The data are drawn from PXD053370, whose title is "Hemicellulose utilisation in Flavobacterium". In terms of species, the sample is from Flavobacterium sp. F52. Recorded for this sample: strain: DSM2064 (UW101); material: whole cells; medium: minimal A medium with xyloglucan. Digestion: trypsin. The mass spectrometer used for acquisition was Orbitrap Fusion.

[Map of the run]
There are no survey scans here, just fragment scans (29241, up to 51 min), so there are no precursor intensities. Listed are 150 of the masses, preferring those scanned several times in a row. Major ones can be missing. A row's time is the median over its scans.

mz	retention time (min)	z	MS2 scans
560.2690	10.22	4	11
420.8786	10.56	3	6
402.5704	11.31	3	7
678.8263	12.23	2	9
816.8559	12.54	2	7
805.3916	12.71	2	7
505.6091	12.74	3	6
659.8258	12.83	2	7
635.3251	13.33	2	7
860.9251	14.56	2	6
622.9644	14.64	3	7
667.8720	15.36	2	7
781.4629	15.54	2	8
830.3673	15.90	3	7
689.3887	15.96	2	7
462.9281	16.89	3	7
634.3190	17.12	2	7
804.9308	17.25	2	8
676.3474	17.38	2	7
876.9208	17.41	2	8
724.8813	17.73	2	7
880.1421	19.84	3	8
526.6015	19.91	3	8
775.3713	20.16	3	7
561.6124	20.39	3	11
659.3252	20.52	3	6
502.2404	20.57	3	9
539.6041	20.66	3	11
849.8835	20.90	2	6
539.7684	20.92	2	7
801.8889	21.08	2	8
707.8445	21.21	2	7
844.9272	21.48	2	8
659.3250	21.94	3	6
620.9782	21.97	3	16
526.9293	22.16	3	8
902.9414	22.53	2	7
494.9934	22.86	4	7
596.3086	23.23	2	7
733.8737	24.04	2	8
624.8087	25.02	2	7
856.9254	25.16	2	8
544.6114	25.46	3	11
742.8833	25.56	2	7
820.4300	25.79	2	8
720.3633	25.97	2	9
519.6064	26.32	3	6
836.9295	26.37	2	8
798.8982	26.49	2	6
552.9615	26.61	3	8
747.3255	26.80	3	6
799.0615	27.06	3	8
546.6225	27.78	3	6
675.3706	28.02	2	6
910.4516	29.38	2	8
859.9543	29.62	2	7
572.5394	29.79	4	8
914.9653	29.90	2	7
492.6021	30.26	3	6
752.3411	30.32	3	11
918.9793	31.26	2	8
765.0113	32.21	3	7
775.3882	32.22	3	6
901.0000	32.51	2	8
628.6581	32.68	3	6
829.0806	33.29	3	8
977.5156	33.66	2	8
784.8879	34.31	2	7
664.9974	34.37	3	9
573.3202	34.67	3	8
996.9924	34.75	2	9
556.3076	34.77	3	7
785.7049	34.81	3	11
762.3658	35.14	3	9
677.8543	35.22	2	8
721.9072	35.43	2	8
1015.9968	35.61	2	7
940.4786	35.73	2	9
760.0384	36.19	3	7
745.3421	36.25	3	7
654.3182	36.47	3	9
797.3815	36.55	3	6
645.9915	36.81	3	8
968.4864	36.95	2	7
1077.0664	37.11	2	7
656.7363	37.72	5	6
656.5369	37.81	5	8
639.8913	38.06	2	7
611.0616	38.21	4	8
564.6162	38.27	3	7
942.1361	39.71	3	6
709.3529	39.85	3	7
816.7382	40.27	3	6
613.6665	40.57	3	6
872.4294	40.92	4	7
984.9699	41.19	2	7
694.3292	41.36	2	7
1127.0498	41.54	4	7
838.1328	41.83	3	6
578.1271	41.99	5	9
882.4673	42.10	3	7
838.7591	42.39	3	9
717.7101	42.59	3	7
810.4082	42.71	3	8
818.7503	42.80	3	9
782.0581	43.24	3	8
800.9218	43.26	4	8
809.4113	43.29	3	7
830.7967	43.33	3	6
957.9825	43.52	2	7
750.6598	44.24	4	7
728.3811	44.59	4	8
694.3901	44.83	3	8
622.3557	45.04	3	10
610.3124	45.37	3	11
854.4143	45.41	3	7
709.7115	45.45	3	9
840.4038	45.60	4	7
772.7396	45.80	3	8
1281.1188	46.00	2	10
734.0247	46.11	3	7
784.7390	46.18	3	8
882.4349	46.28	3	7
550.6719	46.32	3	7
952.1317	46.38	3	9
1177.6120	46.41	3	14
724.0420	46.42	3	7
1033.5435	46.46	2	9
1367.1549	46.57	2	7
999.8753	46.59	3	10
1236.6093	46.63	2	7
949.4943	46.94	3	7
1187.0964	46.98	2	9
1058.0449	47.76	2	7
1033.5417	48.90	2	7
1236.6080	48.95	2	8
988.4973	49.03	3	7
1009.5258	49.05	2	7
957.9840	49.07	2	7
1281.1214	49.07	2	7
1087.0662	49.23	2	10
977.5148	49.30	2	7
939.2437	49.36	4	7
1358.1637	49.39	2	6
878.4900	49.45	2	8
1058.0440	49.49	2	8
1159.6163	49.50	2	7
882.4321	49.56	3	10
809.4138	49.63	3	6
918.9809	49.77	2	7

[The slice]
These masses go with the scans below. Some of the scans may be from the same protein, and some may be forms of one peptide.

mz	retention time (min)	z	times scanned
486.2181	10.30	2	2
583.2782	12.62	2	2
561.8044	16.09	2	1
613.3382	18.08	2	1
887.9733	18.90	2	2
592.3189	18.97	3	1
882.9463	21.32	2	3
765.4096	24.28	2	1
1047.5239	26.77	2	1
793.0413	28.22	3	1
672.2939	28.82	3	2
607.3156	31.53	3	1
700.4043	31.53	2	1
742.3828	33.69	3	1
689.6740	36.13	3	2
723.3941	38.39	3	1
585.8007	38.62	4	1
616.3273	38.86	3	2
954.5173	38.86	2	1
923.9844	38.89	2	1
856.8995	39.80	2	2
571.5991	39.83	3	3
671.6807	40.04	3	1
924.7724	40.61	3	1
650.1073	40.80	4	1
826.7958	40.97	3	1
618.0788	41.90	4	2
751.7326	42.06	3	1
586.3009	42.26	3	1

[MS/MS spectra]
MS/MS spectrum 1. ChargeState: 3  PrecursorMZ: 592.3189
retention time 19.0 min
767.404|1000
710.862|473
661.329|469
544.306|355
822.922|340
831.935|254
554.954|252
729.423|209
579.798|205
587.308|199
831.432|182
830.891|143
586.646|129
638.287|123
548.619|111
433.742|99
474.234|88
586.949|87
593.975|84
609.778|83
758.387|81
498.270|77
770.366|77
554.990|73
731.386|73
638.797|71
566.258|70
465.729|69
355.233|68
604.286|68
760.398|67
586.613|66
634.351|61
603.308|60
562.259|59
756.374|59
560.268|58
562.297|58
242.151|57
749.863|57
Peak assignments: 767.404 y13^2, 710.862 y12^2, 661.329 y11^2, 544.306 y5, 822.922 y14-NH3^2, 831.935 y14^2 M+1, 729.423 y7, 579.798 y10^2, 831.432 y14^2, 586.646 precursor-NH3^3, 433.742 y8^2, 498.270 y9^2, 355.233 b3, 242.151 b2
Leading candidate: LQIVYYEHGKPQTAK
Certainty: 99%

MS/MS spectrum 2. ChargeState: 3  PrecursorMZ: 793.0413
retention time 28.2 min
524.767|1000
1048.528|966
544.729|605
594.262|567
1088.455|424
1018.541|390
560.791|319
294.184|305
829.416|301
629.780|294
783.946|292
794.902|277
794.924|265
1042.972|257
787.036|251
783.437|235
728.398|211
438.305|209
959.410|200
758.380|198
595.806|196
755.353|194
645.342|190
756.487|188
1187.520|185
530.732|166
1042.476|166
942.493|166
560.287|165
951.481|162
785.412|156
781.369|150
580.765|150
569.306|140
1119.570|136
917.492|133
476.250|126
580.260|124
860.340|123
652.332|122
Peak assignments: 524.767 y9^2, 1048.528 y9, 544.729 b9^2, 594.262 b10^2, 1088.455 b9, 294.184 y2, 629.780 b11^2, 1042.972 b19^2 M+1, 787.036 precursor-H2O^3, 959.410 b8, 595.806 y11^2, 645.342 y12^2, 1187.520 b10, 1042.476 b19^2, 560.287 y10^2, 951.481 y8, 781.369 y6, 1119.570 y10, 476.250 y8^2, 860.340 b7, 652.332 y5
Leading candidate: ETAEHYEVEVAAPGLEKDDFK
Certainty: 99%
Probable second peptide in the scan: KPVIGFIAGETAPAGR (2+), giving 438.305 b4, 758.380 y8, 829.416 y9, 942.493 y10

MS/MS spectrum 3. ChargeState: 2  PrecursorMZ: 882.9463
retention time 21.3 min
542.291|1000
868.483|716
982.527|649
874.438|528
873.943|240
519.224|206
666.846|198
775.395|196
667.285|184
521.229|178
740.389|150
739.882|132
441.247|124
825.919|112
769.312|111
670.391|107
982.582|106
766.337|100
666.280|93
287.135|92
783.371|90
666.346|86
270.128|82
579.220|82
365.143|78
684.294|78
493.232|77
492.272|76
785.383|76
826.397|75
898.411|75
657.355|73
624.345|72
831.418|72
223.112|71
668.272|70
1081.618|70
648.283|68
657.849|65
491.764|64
Peak assignments: 542.291 y5, 868.483 y8, 982.527 y9, 874.438 precursor-NH3^2, 873.943 precursor-H2O^2, 775.395 y14^2, 667.285 b6-NH3, 521.229 b5, 740.389 y13^2 M+1, 739.882 y13^2, 825.919 y15^2, 670.391 y6, 766.337 b7-NH3, 666.280 b6-H2O, 287.135 b3, 783.371 b7, 666.346 y12^2, 684.294 b6, 657.355 y12-H2O^2, 1081.618 y10, 657.849 y12-NH3^2, 491.764 y9^2
Leading candidate: NTAFSYVNPTKPSNPK
Certainty: 99%

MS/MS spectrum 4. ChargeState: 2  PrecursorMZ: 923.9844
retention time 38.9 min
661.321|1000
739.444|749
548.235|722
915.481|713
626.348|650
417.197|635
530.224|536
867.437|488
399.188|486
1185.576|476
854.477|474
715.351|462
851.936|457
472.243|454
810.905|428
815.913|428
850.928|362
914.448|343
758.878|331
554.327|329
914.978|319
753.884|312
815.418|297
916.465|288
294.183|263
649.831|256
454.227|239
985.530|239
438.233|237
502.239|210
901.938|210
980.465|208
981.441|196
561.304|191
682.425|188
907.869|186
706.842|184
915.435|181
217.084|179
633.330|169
Peak assignments: 739.444 b7, 915.481 precursor-NH3^2, 626.348 b6, 867.437 y15^2, 810.905 y14^2, 850.928 b15^2, 914.978 precursor-H2O^2, 753.884 y13^2, 438.233 y4, 980.465 y8
Leading candidate: ILNLGDLKEHFEGFSK
Certainty: 99%

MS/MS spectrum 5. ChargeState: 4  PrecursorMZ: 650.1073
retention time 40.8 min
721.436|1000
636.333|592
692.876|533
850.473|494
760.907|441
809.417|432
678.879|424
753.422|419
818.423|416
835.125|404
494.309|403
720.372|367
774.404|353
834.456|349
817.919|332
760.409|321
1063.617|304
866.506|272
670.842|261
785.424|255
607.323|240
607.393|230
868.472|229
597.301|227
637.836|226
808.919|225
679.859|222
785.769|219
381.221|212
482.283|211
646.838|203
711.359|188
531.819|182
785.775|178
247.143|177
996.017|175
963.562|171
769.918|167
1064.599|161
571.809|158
Peak assignments: 721.436 y6, 636.333 b10^2, 692.876 b11^2, 850.473 y7, 809.417 b13-NH3^2, 818.423 b13^2 M+1, 494.309 y4, 774.404 b12^2, 817.919 b13^2, 785.424 b19^3, 607.323 y10^2, 607.393 y5, 808.919 b13-H2O^2, 381.221 y3, 482.283 y8^2, 996.017 b16^2, 963.562 y8, 571.809 b9^2
Leading candidate: KLITQEKWDEIYSLENLIHPK
Certainty: 90%

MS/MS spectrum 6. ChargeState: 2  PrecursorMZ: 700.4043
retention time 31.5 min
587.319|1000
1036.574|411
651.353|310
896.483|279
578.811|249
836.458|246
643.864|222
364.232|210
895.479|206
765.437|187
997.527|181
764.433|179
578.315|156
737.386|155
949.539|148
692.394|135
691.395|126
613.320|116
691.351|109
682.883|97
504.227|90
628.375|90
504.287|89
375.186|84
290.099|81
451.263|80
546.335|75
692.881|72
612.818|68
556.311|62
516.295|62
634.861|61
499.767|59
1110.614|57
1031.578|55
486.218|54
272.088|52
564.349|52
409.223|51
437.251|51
Peak assignments: 587.319 y10^2, 1036.574 y9, 578.811 y10-NH3^2, 836.458 y7, 643.864 y11^2, 364.232 b3, 578.315 y10-H2O^2, 737.386 y6, 949.539 y8, 691.395 precursor-H2O^2, 451.263 b4, 546.335 b5-H2O, 634.861 y11-H2O^2, 564.349 b5, 437.251 internal HSLV
Leading candidate: LLHSLVQSLYAR
Certainty: 99%
Probable second peptide in the scan: SSDLTMLFSNKR (2+), giving 290.099 b3, 504.227 b5, 504.287 y4, 651.353 y5, 764.433 y6, 895.479 y7

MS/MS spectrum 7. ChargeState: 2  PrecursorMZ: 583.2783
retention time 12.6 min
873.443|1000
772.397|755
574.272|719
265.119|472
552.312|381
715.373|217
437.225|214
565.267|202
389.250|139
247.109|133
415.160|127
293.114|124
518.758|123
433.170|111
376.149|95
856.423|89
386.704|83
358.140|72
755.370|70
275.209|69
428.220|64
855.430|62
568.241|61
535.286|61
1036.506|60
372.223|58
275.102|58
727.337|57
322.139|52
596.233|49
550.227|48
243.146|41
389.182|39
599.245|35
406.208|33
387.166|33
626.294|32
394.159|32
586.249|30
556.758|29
Peak assignments: 873.443 y7, 772.397 y6, 574.272 precursor-H2O^2, 265.119 a2, 552.312 y4, 715.373 y5, 437.225 y7^2, 389.250 y3, 293.114 b2, 518.758 y8^2, 433.170 b4-H2O, 376.149 b3-H2O, 856.423 y7-NH3, 386.704 y6^2, 755.370 y6-NH3, 275.209 y2, 428.220 y7-H2O^2, 855.430 y7-H2O, 535.286 y4-NH3, 1036.506 y8, 372.223 y3-NH3, 275.102 b2-H2O, 322.139 internal YTG, 596.233 b5-H2O, 243.146 internal NK, 406.208 internal YNK, 394.159 b3
Leading candidate: EYTGYYNKK
Certainty: 99%

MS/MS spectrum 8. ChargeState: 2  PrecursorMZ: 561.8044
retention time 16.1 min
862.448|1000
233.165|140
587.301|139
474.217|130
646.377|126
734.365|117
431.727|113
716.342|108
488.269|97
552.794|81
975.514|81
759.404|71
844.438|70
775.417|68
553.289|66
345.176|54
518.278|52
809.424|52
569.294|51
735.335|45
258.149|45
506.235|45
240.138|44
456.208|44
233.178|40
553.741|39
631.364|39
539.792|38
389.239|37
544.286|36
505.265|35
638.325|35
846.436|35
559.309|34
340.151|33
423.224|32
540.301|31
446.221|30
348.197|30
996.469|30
Peak assignments: 862.448 y7, 233.165 a2, 474.217 internal SEKE, 646.377 y5, 734.365 b6, 431.727 y7^2, 488.269 y8^2, 552.794 precursor-H2O^2, 844.438 y7-H2O, 775.417 y6, 553.289 precursor-NH3^2, 345.176 internal SEK, 518.278 y4, 258.149 y2-H2O, 389.239 y3, 348.197 b3
Leading candidate: FISEKEIEK
Certainty: 99%

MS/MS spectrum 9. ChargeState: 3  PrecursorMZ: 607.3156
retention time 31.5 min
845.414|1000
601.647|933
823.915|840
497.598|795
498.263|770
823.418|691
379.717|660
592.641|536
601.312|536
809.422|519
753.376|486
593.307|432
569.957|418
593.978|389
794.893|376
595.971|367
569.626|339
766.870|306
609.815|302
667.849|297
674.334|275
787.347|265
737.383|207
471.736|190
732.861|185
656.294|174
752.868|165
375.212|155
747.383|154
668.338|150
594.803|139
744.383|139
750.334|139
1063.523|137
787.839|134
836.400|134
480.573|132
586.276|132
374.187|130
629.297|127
Peak assignments: none
Leading candidate: unassigned

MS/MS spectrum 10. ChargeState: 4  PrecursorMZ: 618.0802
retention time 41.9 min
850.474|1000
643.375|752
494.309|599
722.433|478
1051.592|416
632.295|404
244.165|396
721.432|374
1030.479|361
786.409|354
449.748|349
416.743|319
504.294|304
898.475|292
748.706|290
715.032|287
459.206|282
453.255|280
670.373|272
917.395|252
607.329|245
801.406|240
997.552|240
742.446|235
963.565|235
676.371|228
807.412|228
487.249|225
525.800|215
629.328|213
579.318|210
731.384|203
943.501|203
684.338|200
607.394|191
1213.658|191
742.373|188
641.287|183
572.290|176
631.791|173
Compared with scan 5, this peptide measures about 128.11 Da lighter. Recurring here: scan 5's y4, y5, y6, y7, y8 and y10^2. Shifted by that mass, divided by the ion's charge: that scan's b10^2 to 572.290 (b9^2 here).
Peak assignments: 850.474 y7, 494.309 y4, 244.165 y2, 721.432 y6, 416.743 y7-H2O^2, 607.329 y10^2, 801.406 b13-H2O^2, 963.565 y8, 487.249 internal TQEK, 525.800 y9^2, 607.394 y5, 1213.658 y10, 572.290 b9^2
Leading candidate: LITQEKWDEIYSLENLIHPK
Certainty: 90%
Probable second peptide in the scan: ALKEDLIDVLVTAPINK (3+), giving 643.375 y6, 670.373 b6, 742.446 y7, 997.552 b9

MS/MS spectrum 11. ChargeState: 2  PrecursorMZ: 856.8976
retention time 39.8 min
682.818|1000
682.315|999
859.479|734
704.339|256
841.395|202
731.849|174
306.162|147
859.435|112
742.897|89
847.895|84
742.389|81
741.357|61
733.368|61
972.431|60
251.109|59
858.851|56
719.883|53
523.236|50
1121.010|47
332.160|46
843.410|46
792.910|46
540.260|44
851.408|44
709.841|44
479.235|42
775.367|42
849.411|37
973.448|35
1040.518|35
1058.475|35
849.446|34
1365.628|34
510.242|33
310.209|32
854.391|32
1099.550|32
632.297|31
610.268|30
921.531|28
Peak assignments: 682.818 y11^2 M+1, 682.315 y11^2, 704.339 y6, 841.395 y7, 731.849 y12^2, 306.162 y2, 847.895 precursor-H2O^2, 741.357 b6, 972.431 y8, 523.236 internal PFFM, 332.160 b3-H2O, 775.367 y13^2, 854.391 b7-H2O
Leading candidate: YSVPFFMHPVSDMR
Certainty: 99%

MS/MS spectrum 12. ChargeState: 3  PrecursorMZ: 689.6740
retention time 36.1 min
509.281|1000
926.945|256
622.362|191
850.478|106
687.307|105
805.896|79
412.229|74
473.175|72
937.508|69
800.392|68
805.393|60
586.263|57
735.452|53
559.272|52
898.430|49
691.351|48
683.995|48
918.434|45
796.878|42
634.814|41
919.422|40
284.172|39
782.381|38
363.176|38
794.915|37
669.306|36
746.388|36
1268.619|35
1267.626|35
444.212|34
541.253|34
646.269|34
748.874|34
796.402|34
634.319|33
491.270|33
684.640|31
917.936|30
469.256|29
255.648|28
Peak assignments: 509.281 y5, 926.945 y17^2, 622.362 y6, 850.478 y8, 687.307 b6, 805.896 y15^2 M+1, 412.229 y4, 473.175 internal GWND, 937.508 y9, 800.392 b7, 805.393 y15^2, 735.452 y7, 898.430 y16^2, 683.995 precursor-NH3^3, 918.434 y17-NH3^2, 796.878 y15-NH3^2, 284.172 y2, 782.381 b7-H2O, 363.176 internal PAGH, 669.306 b6-H2O, 1268.619 y12 M+1, 1267.626 y12, 634.319 y12^2, 917.936 y17-H2O^2, 469.256 y9^2
Leading candidate: TLGWNDISENSDLLPAGHK
Certainty: 50%
Close rivals: TLGWNDISENSDLIPAGHK [50%]

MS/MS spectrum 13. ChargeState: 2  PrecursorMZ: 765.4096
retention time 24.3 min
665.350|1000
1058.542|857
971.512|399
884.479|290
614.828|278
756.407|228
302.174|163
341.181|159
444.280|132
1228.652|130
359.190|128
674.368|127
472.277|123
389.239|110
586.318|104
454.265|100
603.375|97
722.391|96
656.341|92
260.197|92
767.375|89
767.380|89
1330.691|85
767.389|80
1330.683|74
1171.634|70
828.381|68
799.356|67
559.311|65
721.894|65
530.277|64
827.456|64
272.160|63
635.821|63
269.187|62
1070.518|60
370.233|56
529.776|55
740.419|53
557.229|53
Peak assignments: 665.350 y13^2, 1058.542 y10, 971.512 y9, 884.479 y8, 614.828 y12^2, 756.407 precursor-H2O^2, 302.174 b3, 341.181 b4-H2O, 444.280 a5, 1228.652 y12, 359.190 b4, 472.277 b5, 389.239 y3, 586.318 y11^2, 454.265 b5-H2O, 603.375 y5, 722.391 y14^2 M+1, 656.341 y13-H2O^2, 260.197 y2, 1171.634 y11, 559.311 b6, 721.894 y14^2, 530.277 y10^2 M+1, 827.456 y7, 272.160 internal ITG, 635.821 b13^2, 529.776 y10^2, 740.419 y6
Leading candidate: SITGLSSGSHTIEIK
Certainty: 99%

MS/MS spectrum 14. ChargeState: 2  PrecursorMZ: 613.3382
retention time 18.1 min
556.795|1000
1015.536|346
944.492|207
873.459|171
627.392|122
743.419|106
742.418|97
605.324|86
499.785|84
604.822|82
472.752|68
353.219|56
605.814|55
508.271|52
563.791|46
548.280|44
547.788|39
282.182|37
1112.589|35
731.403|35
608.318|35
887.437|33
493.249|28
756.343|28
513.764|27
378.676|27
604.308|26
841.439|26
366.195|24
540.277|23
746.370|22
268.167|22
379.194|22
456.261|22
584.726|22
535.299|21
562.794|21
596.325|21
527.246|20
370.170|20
Peak assignments: 556.795 y10^2, 1015.536 y9, 944.492 y8, 873.459 y7, 627.392 y5, 742.418 y6, 605.324 precursor-NH3^2 M+1, 604.822 precursor-NH3^2, 472.752 y8^2, 353.219 b4, 508.271 y9^2, 548.280 y10-NH3^2, 547.788 y10-H2O^2, 282.182 b3, 1112.589 y10, 540.277 b10^2
Leading candidate: LPAAMDNRPLK
Certainty: 99%

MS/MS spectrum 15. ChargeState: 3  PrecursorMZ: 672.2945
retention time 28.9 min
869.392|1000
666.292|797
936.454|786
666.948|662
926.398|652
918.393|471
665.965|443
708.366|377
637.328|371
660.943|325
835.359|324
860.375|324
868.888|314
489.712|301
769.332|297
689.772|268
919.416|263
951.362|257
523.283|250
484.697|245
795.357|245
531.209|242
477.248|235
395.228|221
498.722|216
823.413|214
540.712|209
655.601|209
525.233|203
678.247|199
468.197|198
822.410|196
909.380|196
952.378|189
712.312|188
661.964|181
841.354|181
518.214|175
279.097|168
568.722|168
Peak assignments: 666.292 precursor-H2O^3, 936.454 y9, 926.398 y16^2, 708.366 y6, 637.328 y5, 860.375 y15-NH3^2, 868.888 y15^2, 689.772 b12^2, 919.416 y9-NH3, 951.362 b7, 523.283 y4, 795.357 y14^2, 531.209 b8-H2O^2, 395.228 y3, 678.247 b5, 822.410 y7, 279.097 b2, 568.722 b9^2
Leading candidate: YDFDHWSQGGNANQTFK
Certainty: 99%

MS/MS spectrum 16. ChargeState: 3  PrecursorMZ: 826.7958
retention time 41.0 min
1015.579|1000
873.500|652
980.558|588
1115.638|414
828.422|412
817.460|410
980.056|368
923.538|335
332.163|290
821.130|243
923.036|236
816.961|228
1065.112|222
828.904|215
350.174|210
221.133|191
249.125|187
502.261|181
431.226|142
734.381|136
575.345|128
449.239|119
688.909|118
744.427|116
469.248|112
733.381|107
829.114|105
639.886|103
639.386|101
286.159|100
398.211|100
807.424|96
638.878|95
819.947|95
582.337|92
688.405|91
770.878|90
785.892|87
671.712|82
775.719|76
Peak assignments: 1015.579 y18^2, 873.500 y15^2, 980.558 y17^2 M+1, 1115.638 y20^2, 817.460 y14^2 M+1, 980.056 y17^2, 923.538 y16^2 M+1, 332.163 b3-H2O, 821.130 precursor-NH3^3, 923.036 y16^2, 816.961 y14^2, 1065.112 y19^2, 350.174 b3, 221.133 a2, 249.125 b2, 502.261 b5-H2O, 431.226 b4-H2O, 449.239 b4, 688.909 y12^2 M+1, 744.427 y13-NH3^2, 469.248 y4, 733.381 b7, 398.211 y3, 638.878 y11^2, 582.337 y5, 688.405 y12^2
Leading candidate: TFTVANVIQEVQRPTLVLAHNK
Certainty: 99%

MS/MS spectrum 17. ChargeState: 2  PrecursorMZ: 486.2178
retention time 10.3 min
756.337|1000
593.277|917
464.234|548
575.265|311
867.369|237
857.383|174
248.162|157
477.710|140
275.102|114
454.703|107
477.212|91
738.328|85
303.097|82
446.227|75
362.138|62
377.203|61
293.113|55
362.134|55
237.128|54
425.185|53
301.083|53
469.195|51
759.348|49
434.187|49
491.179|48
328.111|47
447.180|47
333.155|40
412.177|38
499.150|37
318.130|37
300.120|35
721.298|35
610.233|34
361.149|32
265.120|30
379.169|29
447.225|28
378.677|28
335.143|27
Peak assignments: 756.337 y6, 593.277 y5, 464.234 y4, 575.265 y5-H2O, 857.383 y7, 248.162 y2, 477.710 precursor-NH3^2, 275.102 internal YE-H2O, 477.212 precursor-H2O^2, 738.328 y6-H2O, 446.227 y4-H2O, 377.203 y3, 293.113 internal YE, 362.134 b3-NH3, 491.179 b4-NH3, 318.130 internal SET, 300.120 internal SET-H2O, 361.149 b3-H2O, 265.120 internal TY, 378.677 y6^2
Leading candidate: NTYESETK
Certainty: 99%

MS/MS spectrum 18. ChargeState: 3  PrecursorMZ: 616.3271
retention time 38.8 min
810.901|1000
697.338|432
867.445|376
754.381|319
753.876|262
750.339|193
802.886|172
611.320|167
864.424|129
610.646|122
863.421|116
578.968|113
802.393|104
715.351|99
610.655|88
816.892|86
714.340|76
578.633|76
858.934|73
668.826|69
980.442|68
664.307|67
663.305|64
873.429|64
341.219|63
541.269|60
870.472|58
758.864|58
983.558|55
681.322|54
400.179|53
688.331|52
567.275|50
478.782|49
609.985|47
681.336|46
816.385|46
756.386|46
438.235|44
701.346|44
Same neutral mass as scan 4, at another charge and at about the same time. Shared peaks include scan 4's y4, y13^2, y14^2 and y15^2.
Peak assignments: 810.901 y14^2, 697.338 y12^2, 867.445 y15^2, 754.381 y13^2 M+1, 753.876 y13^2, 611.320 y10^2, 578.968 y15^3 M+1, 802.393 y14-NH3^2, 610.655 precursor-NH3^3, 714.340 y6, 578.633 y15^3, 858.934 y15-NH3^2, 668.826 y11^2, 980.442 y8, 341.219 b3, 400.179 internal NLGD, 688.331 y12-H2O^2, 567.275 y5, 438.235 y4
Leading candidate: ILNLGDLKEHFEGFSK
Certainty: 99%

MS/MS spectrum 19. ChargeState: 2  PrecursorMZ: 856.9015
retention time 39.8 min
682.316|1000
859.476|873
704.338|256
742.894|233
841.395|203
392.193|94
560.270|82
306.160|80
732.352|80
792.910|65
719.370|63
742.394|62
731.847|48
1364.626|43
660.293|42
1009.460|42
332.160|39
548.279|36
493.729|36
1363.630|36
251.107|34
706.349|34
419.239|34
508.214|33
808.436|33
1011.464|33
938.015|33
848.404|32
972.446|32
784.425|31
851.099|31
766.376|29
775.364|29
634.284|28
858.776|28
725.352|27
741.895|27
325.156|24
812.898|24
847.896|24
The same precursor as scan 11 and at about the same time. The peaks in common include scan 11's y2, y6, y7, y8, y11^2, y12^2 and y13^2.
Peak assignments: 682.316 y11^2, 704.338 y6, 841.395 y7, 306.160 y2, 732.352 y12^2 M+1, 731.847 y12^2, 1364.626 y11 M+1, 660.293 internal PFFMH, 1009.460 b8, 332.160 b3-H2O, 1363.630 y11, 251.107 b2, 508.214 y4, 848.404 precursor-H2O^2 M+1, 972.446 y8, 766.376 y13-H2O^2, 775.364 y13^2, 847.896 precursor-H2O^2
Leading candidate: YSVPFFMHPVSDMR
Certainty: 99%

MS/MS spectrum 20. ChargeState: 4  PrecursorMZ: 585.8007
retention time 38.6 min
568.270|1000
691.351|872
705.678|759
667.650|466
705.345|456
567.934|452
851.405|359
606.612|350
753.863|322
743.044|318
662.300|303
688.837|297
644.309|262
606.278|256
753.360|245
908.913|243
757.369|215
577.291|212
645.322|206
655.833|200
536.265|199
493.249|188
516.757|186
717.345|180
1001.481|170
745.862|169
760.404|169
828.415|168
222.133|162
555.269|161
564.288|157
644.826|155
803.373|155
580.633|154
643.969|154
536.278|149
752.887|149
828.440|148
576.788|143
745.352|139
Peak assignments: 691.351 y6, 705.678 y19^3 M+1, 667.650 y18^3, 705.345 y19^3, 567.934 y15^3, 851.405 y15^2, 606.612 y16^3 M+1, 743.044 y20^3, 644.309 y17^3 M+1, 606.278 y16^3, 908.913 y16^2, 493.249 y4, 516.757 y9^2, 828.415 y7, 643.969 y17^3, 745.352 y13^2
Leading candidate: ILLAIDPDKDVDGFHPTNFGR
Certainty: 99%

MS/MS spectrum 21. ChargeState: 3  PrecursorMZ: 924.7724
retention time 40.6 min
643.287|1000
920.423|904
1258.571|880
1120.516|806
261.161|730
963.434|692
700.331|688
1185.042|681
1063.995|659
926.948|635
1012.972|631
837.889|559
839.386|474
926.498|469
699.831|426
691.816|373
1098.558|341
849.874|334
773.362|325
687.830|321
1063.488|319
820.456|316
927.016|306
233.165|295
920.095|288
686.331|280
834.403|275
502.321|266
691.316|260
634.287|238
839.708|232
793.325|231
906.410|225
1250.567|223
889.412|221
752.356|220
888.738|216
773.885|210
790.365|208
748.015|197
Peak assignments: 643.287 b11^2, 700.331 b12^2 M+1, 837.889 b14^2, 699.831 b12^2, 691.816 b12-NH3^2 M+1, 1098.558 y9, 773.362 b13^2, 687.830 y11^2, 820.456 y7, 502.321 y4, 691.316 b12-NH3^2, 634.287 b11-H2O^2
Leading candidate: AEQSENRQDLNLFEYDGNFEIIK
Certainty: 90%

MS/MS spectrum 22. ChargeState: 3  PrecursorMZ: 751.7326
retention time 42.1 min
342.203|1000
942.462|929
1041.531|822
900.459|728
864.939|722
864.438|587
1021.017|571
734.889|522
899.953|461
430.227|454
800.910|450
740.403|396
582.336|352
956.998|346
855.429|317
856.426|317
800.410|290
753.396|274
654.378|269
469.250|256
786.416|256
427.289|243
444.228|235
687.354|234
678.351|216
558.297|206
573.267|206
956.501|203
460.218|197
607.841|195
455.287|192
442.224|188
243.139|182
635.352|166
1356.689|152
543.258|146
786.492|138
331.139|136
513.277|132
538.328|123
Peak assignments: 342.203 b3, 942.462 y9, 1041.531 y10, 900.459 y18^2 M+1, 864.939 y17^2 M+1, 864.438 y17^2, 1021.017 y20^2, 734.889 y15^2, 899.953 y18^2, 800.910 y16^2 M+1, 740.403 y7, 582.336 y5, 956.998 y19^2 M+1, 855.429 y8, 856.426 y8 M+1, 800.410 y16^2, 654.378 b6, 469.250 y4, 427.289 a4, 444.228 internal IAQM, 678.351 y14^2, 956.501 y19^2, 460.218 internal QMLS, 455.287 b4
Leading candidate: VIEIAQMLSGAVVSDSALNHAK
Certainty: 99%

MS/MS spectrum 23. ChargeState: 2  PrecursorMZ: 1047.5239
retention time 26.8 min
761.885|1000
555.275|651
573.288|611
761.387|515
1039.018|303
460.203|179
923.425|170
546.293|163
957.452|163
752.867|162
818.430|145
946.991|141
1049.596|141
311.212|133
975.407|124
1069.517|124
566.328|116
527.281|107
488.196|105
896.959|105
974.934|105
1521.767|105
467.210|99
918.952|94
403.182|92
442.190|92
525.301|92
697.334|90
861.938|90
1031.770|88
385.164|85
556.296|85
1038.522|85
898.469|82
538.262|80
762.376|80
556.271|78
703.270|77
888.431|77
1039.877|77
Peak assignments: 555.275 b6-H2O, 573.288 b6, 761.387 y14^2, 1039.018 precursor-NH3^2, 460.203 b5, 752.867 y14-NH3^2, 1069.517 y10, 566.328 internal PQVQL, 896.959 y17^2, 1521.767 y14, 442.190 b5-H2O, 1038.522 precursor-H2O^2
Leading candidate: SDVASLPQVQLSNHEAEAAK
Certainty: 60%

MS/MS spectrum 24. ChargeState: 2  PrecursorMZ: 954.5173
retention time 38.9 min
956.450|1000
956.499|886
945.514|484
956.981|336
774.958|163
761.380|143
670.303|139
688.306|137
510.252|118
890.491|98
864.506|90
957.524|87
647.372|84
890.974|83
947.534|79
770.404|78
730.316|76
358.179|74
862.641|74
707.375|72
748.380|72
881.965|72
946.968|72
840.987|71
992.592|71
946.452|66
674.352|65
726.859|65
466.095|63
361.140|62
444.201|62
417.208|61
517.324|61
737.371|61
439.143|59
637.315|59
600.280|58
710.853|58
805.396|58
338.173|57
Peak assignments: 945.514 precursor-H2O^2, 774.958 y13^2, 670.303 b6-H2O, 688.306 b6, 864.506 y7
Leading candidate: ETELNTLDKLEAYIKK
Certainty: 60%

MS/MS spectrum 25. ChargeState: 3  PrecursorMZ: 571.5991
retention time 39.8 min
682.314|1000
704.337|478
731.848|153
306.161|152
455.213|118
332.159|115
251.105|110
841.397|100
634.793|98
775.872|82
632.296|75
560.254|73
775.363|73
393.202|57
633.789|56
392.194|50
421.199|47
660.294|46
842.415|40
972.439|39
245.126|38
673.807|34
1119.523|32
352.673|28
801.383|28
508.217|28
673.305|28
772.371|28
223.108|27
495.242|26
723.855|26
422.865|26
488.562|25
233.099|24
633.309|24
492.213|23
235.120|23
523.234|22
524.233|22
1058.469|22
Same neutral mass as scan 11, at another charge and at about the same time. The peaks in common include that scan's y2, y6, y7, y8, y11^2, y12^2 and y13^2.
Peak assignments: 682.314 y11^2, 704.337 y6, 731.848 y12^2, 306.161 y2, 455.213 y11^3, 332.159 b3-H2O, 251.105 b2, 841.397 y7, 775.872 y13^2 M+1, 560.254 y9^2, 775.363 y13^2, 633.789 y10^2, 392.194 internal PFF, 421.199 y7^2, 660.294 internal PFFMH, 972.439 y8, 245.126 internal PF, 673.807 y11-NH3^2, 352.673 y6^2, 508.217 y4, 673.305 y11-H2O^2, 223.108 a2, 235.120 internal HP, 523.234 internal PFFM
Leading candidate: YSVPFFMHPVSDMR
Certainty: 99%

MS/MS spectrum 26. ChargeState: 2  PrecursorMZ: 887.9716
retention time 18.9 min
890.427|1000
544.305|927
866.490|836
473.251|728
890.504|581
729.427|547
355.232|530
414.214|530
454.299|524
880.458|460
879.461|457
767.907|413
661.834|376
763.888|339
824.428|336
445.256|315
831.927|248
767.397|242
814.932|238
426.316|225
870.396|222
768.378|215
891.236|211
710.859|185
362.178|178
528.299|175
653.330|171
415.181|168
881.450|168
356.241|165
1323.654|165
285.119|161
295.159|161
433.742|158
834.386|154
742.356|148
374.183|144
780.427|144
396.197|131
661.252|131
Same neutral mass as scan 1, in a different charge state and at about the same time. Shared peaks include scan 1's b3, y5, y7, y8^2, y12^2 and y13^2.
Peak assignments: 544.305 y5, 866.490 y8, 729.427 y7, 355.232 b3, 454.299 b4, 879.461 precursor-NH3^2, 767.397 y13^2, 814.932 b14^2, 710.859 y12^2, 433.742 y8^2, 780.427 b6
Leading candidate: LQIVYYEHGKPQTAK
Certainty: 99%

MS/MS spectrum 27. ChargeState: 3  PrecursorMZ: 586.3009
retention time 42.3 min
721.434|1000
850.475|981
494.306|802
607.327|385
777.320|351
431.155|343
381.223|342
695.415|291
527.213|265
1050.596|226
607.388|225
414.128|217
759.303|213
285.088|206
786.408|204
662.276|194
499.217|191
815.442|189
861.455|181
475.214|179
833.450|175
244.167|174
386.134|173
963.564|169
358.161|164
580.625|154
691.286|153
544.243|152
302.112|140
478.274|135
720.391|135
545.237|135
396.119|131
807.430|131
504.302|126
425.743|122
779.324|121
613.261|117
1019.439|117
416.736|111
Against scan 10, this peptide measures about 712.41 Da lighter. Recurring here: that scan's y2, y4, y5, y6, y7, y8 and y10^2.
Peak assignments: 721.434 y6, 850.475 y7, 494.306 y4, 607.327 y10^2, 431.155 b3, 381.223 y3, 1050.596 y9, 607.388 y5, 833.450 y7-NH3, 244.167 y2, 963.564 y8, 358.161 internal DEI, 580.625 precursor-NH3^3, 544.243 b4, 302.112 b2, 478.274 internal NLIH, 425.743 y7^2, 416.736 y7-H2O^2
Leading candidate: WDEIYSLENLIHPK
Certainty: 99%

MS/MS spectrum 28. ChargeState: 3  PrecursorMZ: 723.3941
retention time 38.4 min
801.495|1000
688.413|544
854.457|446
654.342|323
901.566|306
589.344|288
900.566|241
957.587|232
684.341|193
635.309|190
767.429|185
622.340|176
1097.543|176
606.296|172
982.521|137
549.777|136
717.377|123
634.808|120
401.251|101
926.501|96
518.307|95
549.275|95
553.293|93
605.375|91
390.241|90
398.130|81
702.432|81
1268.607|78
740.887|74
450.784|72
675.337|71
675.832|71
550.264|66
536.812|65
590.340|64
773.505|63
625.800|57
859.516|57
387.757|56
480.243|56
Peak assignments: 801.495 b8, 688.413 b7, 854.457 y8, 654.342 y6, 589.344 b6, 900.566 b9, 957.587 b10, 684.341 y14^2, 767.429 y7, 622.340 b13^2, 1097.543 y11, 606.296 y12^2, 982.521 y10, 634.808 y13^2, 401.251 b8^2, 518.307 b5, 549.275 y11^2, 553.293 y5, 1268.607 y13, 740.887 y15^2, 450.784 b9^2, 675.337 y14-H2O^2, 675.832 y14-NH3^2, 773.505 a8, 625.800 y13-H2O^2
Leading candidate: VPHLAAVLVGNN(deam)GASLTYVGSK
Certainty: 98%

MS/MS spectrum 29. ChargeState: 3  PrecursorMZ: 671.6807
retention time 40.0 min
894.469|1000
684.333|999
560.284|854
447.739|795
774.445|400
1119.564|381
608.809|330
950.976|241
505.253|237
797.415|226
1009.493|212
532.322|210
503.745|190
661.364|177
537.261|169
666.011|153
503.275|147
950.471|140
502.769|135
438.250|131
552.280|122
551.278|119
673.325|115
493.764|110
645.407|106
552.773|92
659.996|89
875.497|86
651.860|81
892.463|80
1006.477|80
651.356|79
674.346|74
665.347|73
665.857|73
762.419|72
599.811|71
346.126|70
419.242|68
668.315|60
Peak assignments: 894.469 y7, 684.333 y5, 560.284 b10^2, 447.739 y7^2, 774.445 b7, 1119.564 b10, 608.809 b11^2, 950.976 y16^2 M+1, 505.253 y8^2, 797.415 y6, 1009.493 y8, 532.322 b5, 661.364 internal PAHLLE, 537.261 y4, 666.011 precursor-NH3^3, 503.275 b9^2 M+1, 950.471 y16^2, 502.769 b9^2, 438.250 b8^2, 551.278 b10-H2O^2, 493.764 b9-H2O^2, 645.407 b6, 875.497 b8, 665.347 b12^2, 599.811 b11-H2O^2, 346.126 internal TED, 419.242 b4
Leading candidate: IPAHLLETEDPIFEFNK
Certainty: 99%

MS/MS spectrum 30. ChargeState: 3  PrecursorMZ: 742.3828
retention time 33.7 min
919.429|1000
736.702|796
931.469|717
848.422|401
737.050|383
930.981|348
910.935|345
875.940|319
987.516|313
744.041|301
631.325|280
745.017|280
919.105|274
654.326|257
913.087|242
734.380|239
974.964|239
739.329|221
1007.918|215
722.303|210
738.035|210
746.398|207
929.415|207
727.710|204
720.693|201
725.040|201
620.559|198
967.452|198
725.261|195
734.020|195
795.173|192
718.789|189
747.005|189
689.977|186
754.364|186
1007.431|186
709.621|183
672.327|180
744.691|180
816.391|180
Peak assignments: 736.702 precursor-NH3^3, 930.981 y18^2, 987.516 y19^2, 672.327 y13^2
Leading candidate: NHIGLYALPSGHEAFAAELSK
Certainty: 55%

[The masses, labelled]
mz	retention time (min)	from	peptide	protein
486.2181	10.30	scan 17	NTYESETK	RagB/SusD domain protein (A0A444W165)
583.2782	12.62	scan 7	EYTGYYNKK	RagB/SusD domain protein (A0A444W165)
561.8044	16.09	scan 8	FISEKEIEK	-
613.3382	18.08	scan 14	LPAAMDNRPLK	uvrB
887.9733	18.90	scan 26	LQIVYYEHGKPQTAK	-
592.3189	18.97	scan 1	LQIVYYEHGKPQTAK	-
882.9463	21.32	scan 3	NTAFSYVNPTKPSNPK	-
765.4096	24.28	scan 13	SITGLSSGSHTIEIK	-
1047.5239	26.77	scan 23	SDVASLPQVQLSNHEAEAAK (uncertain)	-
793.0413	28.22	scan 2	ETAEHYEVEVAAPGLEKDDFK	-
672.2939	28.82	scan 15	YDFDHWSQGGNANQTFK	-
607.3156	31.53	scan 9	unassigned	-
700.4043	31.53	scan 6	LLHSLVQSLYAR	uvrB
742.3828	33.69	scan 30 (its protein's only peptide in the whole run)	NHIGLYALPSGHEAFAAELSK (uncertain)	YdhG-like domain-containing protein (A0AAC9GJ40), if the peptide is right (rests on one peptide)
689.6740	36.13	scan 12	TLGWNDISENSDLLPAGHK (I or L uncertain)	metG
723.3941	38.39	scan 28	VPHLAAVLVGNN(deam)GASLTYVGSK	folD
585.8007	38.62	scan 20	ILLAIDPDKDVDGFHPTNFGR	folD
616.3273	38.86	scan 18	ILNLGDLKEHFEGFSK	a variant or close relative of metG
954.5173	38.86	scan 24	ETELNTLDKLEAYIKK (uncertain)	-
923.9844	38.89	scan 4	ILNLGDLKEHFEGFSK	a variant or close relative of metG
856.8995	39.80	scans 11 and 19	YSVPFFMHPVSDMR	-
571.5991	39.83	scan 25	YSVPFFMHPVSDMR	-
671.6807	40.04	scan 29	IPAHLLETEDPIFEFNK	-
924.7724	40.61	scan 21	AEQSENRQDLNLFEYDGNFEIIK	-
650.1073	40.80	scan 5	KLITQEKWDEIYSLENLIHPK	Aspartate ammonia-lyase (A0A444W0C2)
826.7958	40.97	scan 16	TFTVANVIQEVQRPTLVLAHNK	uvrB
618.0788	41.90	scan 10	LITQEKWDEIYSLENLIHPK	Aspartate ammonia-lyase (A0A444W0C2)
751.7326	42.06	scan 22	VIEIAQMLSGAVVSDSALNHAK	-
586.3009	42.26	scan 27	WDEIYSLENLIHPK	Aspartate ammonia-lyase (A0A444W0C2)

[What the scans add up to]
- Scans 4, 12 and 18: 2 peptides of Methionine--tRNA ligase (metG, A0AAC9CZI2, Flavobacterium anhuiense) or of its close relatives.
- Scans 5, 10 and 27: 3 peptides of Aspartate ammonia-lyase (NU08_1976, A0A444W0C2, Flavobacterium anhuiense). These scans cover residues 445-465 of its 469 residues.
- Scans 6, 14 and 16: 3 peptides of UvrABC system protein B (uvrB, A0A444VXT0, Flavobacterium anhuiense). These scans cover residues 44-65, 171-182 and 366-376 of its 663 residues.
- Scans 7 and 17: 2 peptides of RagB/SusD domain protein (NU08_1764, A0A444W165, Flavobacterium anhuiense). These scans cover residues 138-145 and 362-370 of its 524 residues.
- Scans 20 and 28: 2 peptides of Bifunctional protein FolD (folD, A0ABY0M461, Flavobacterium anhuiense). These scans cover residues 31-52 and 108-128 of its 295 residues.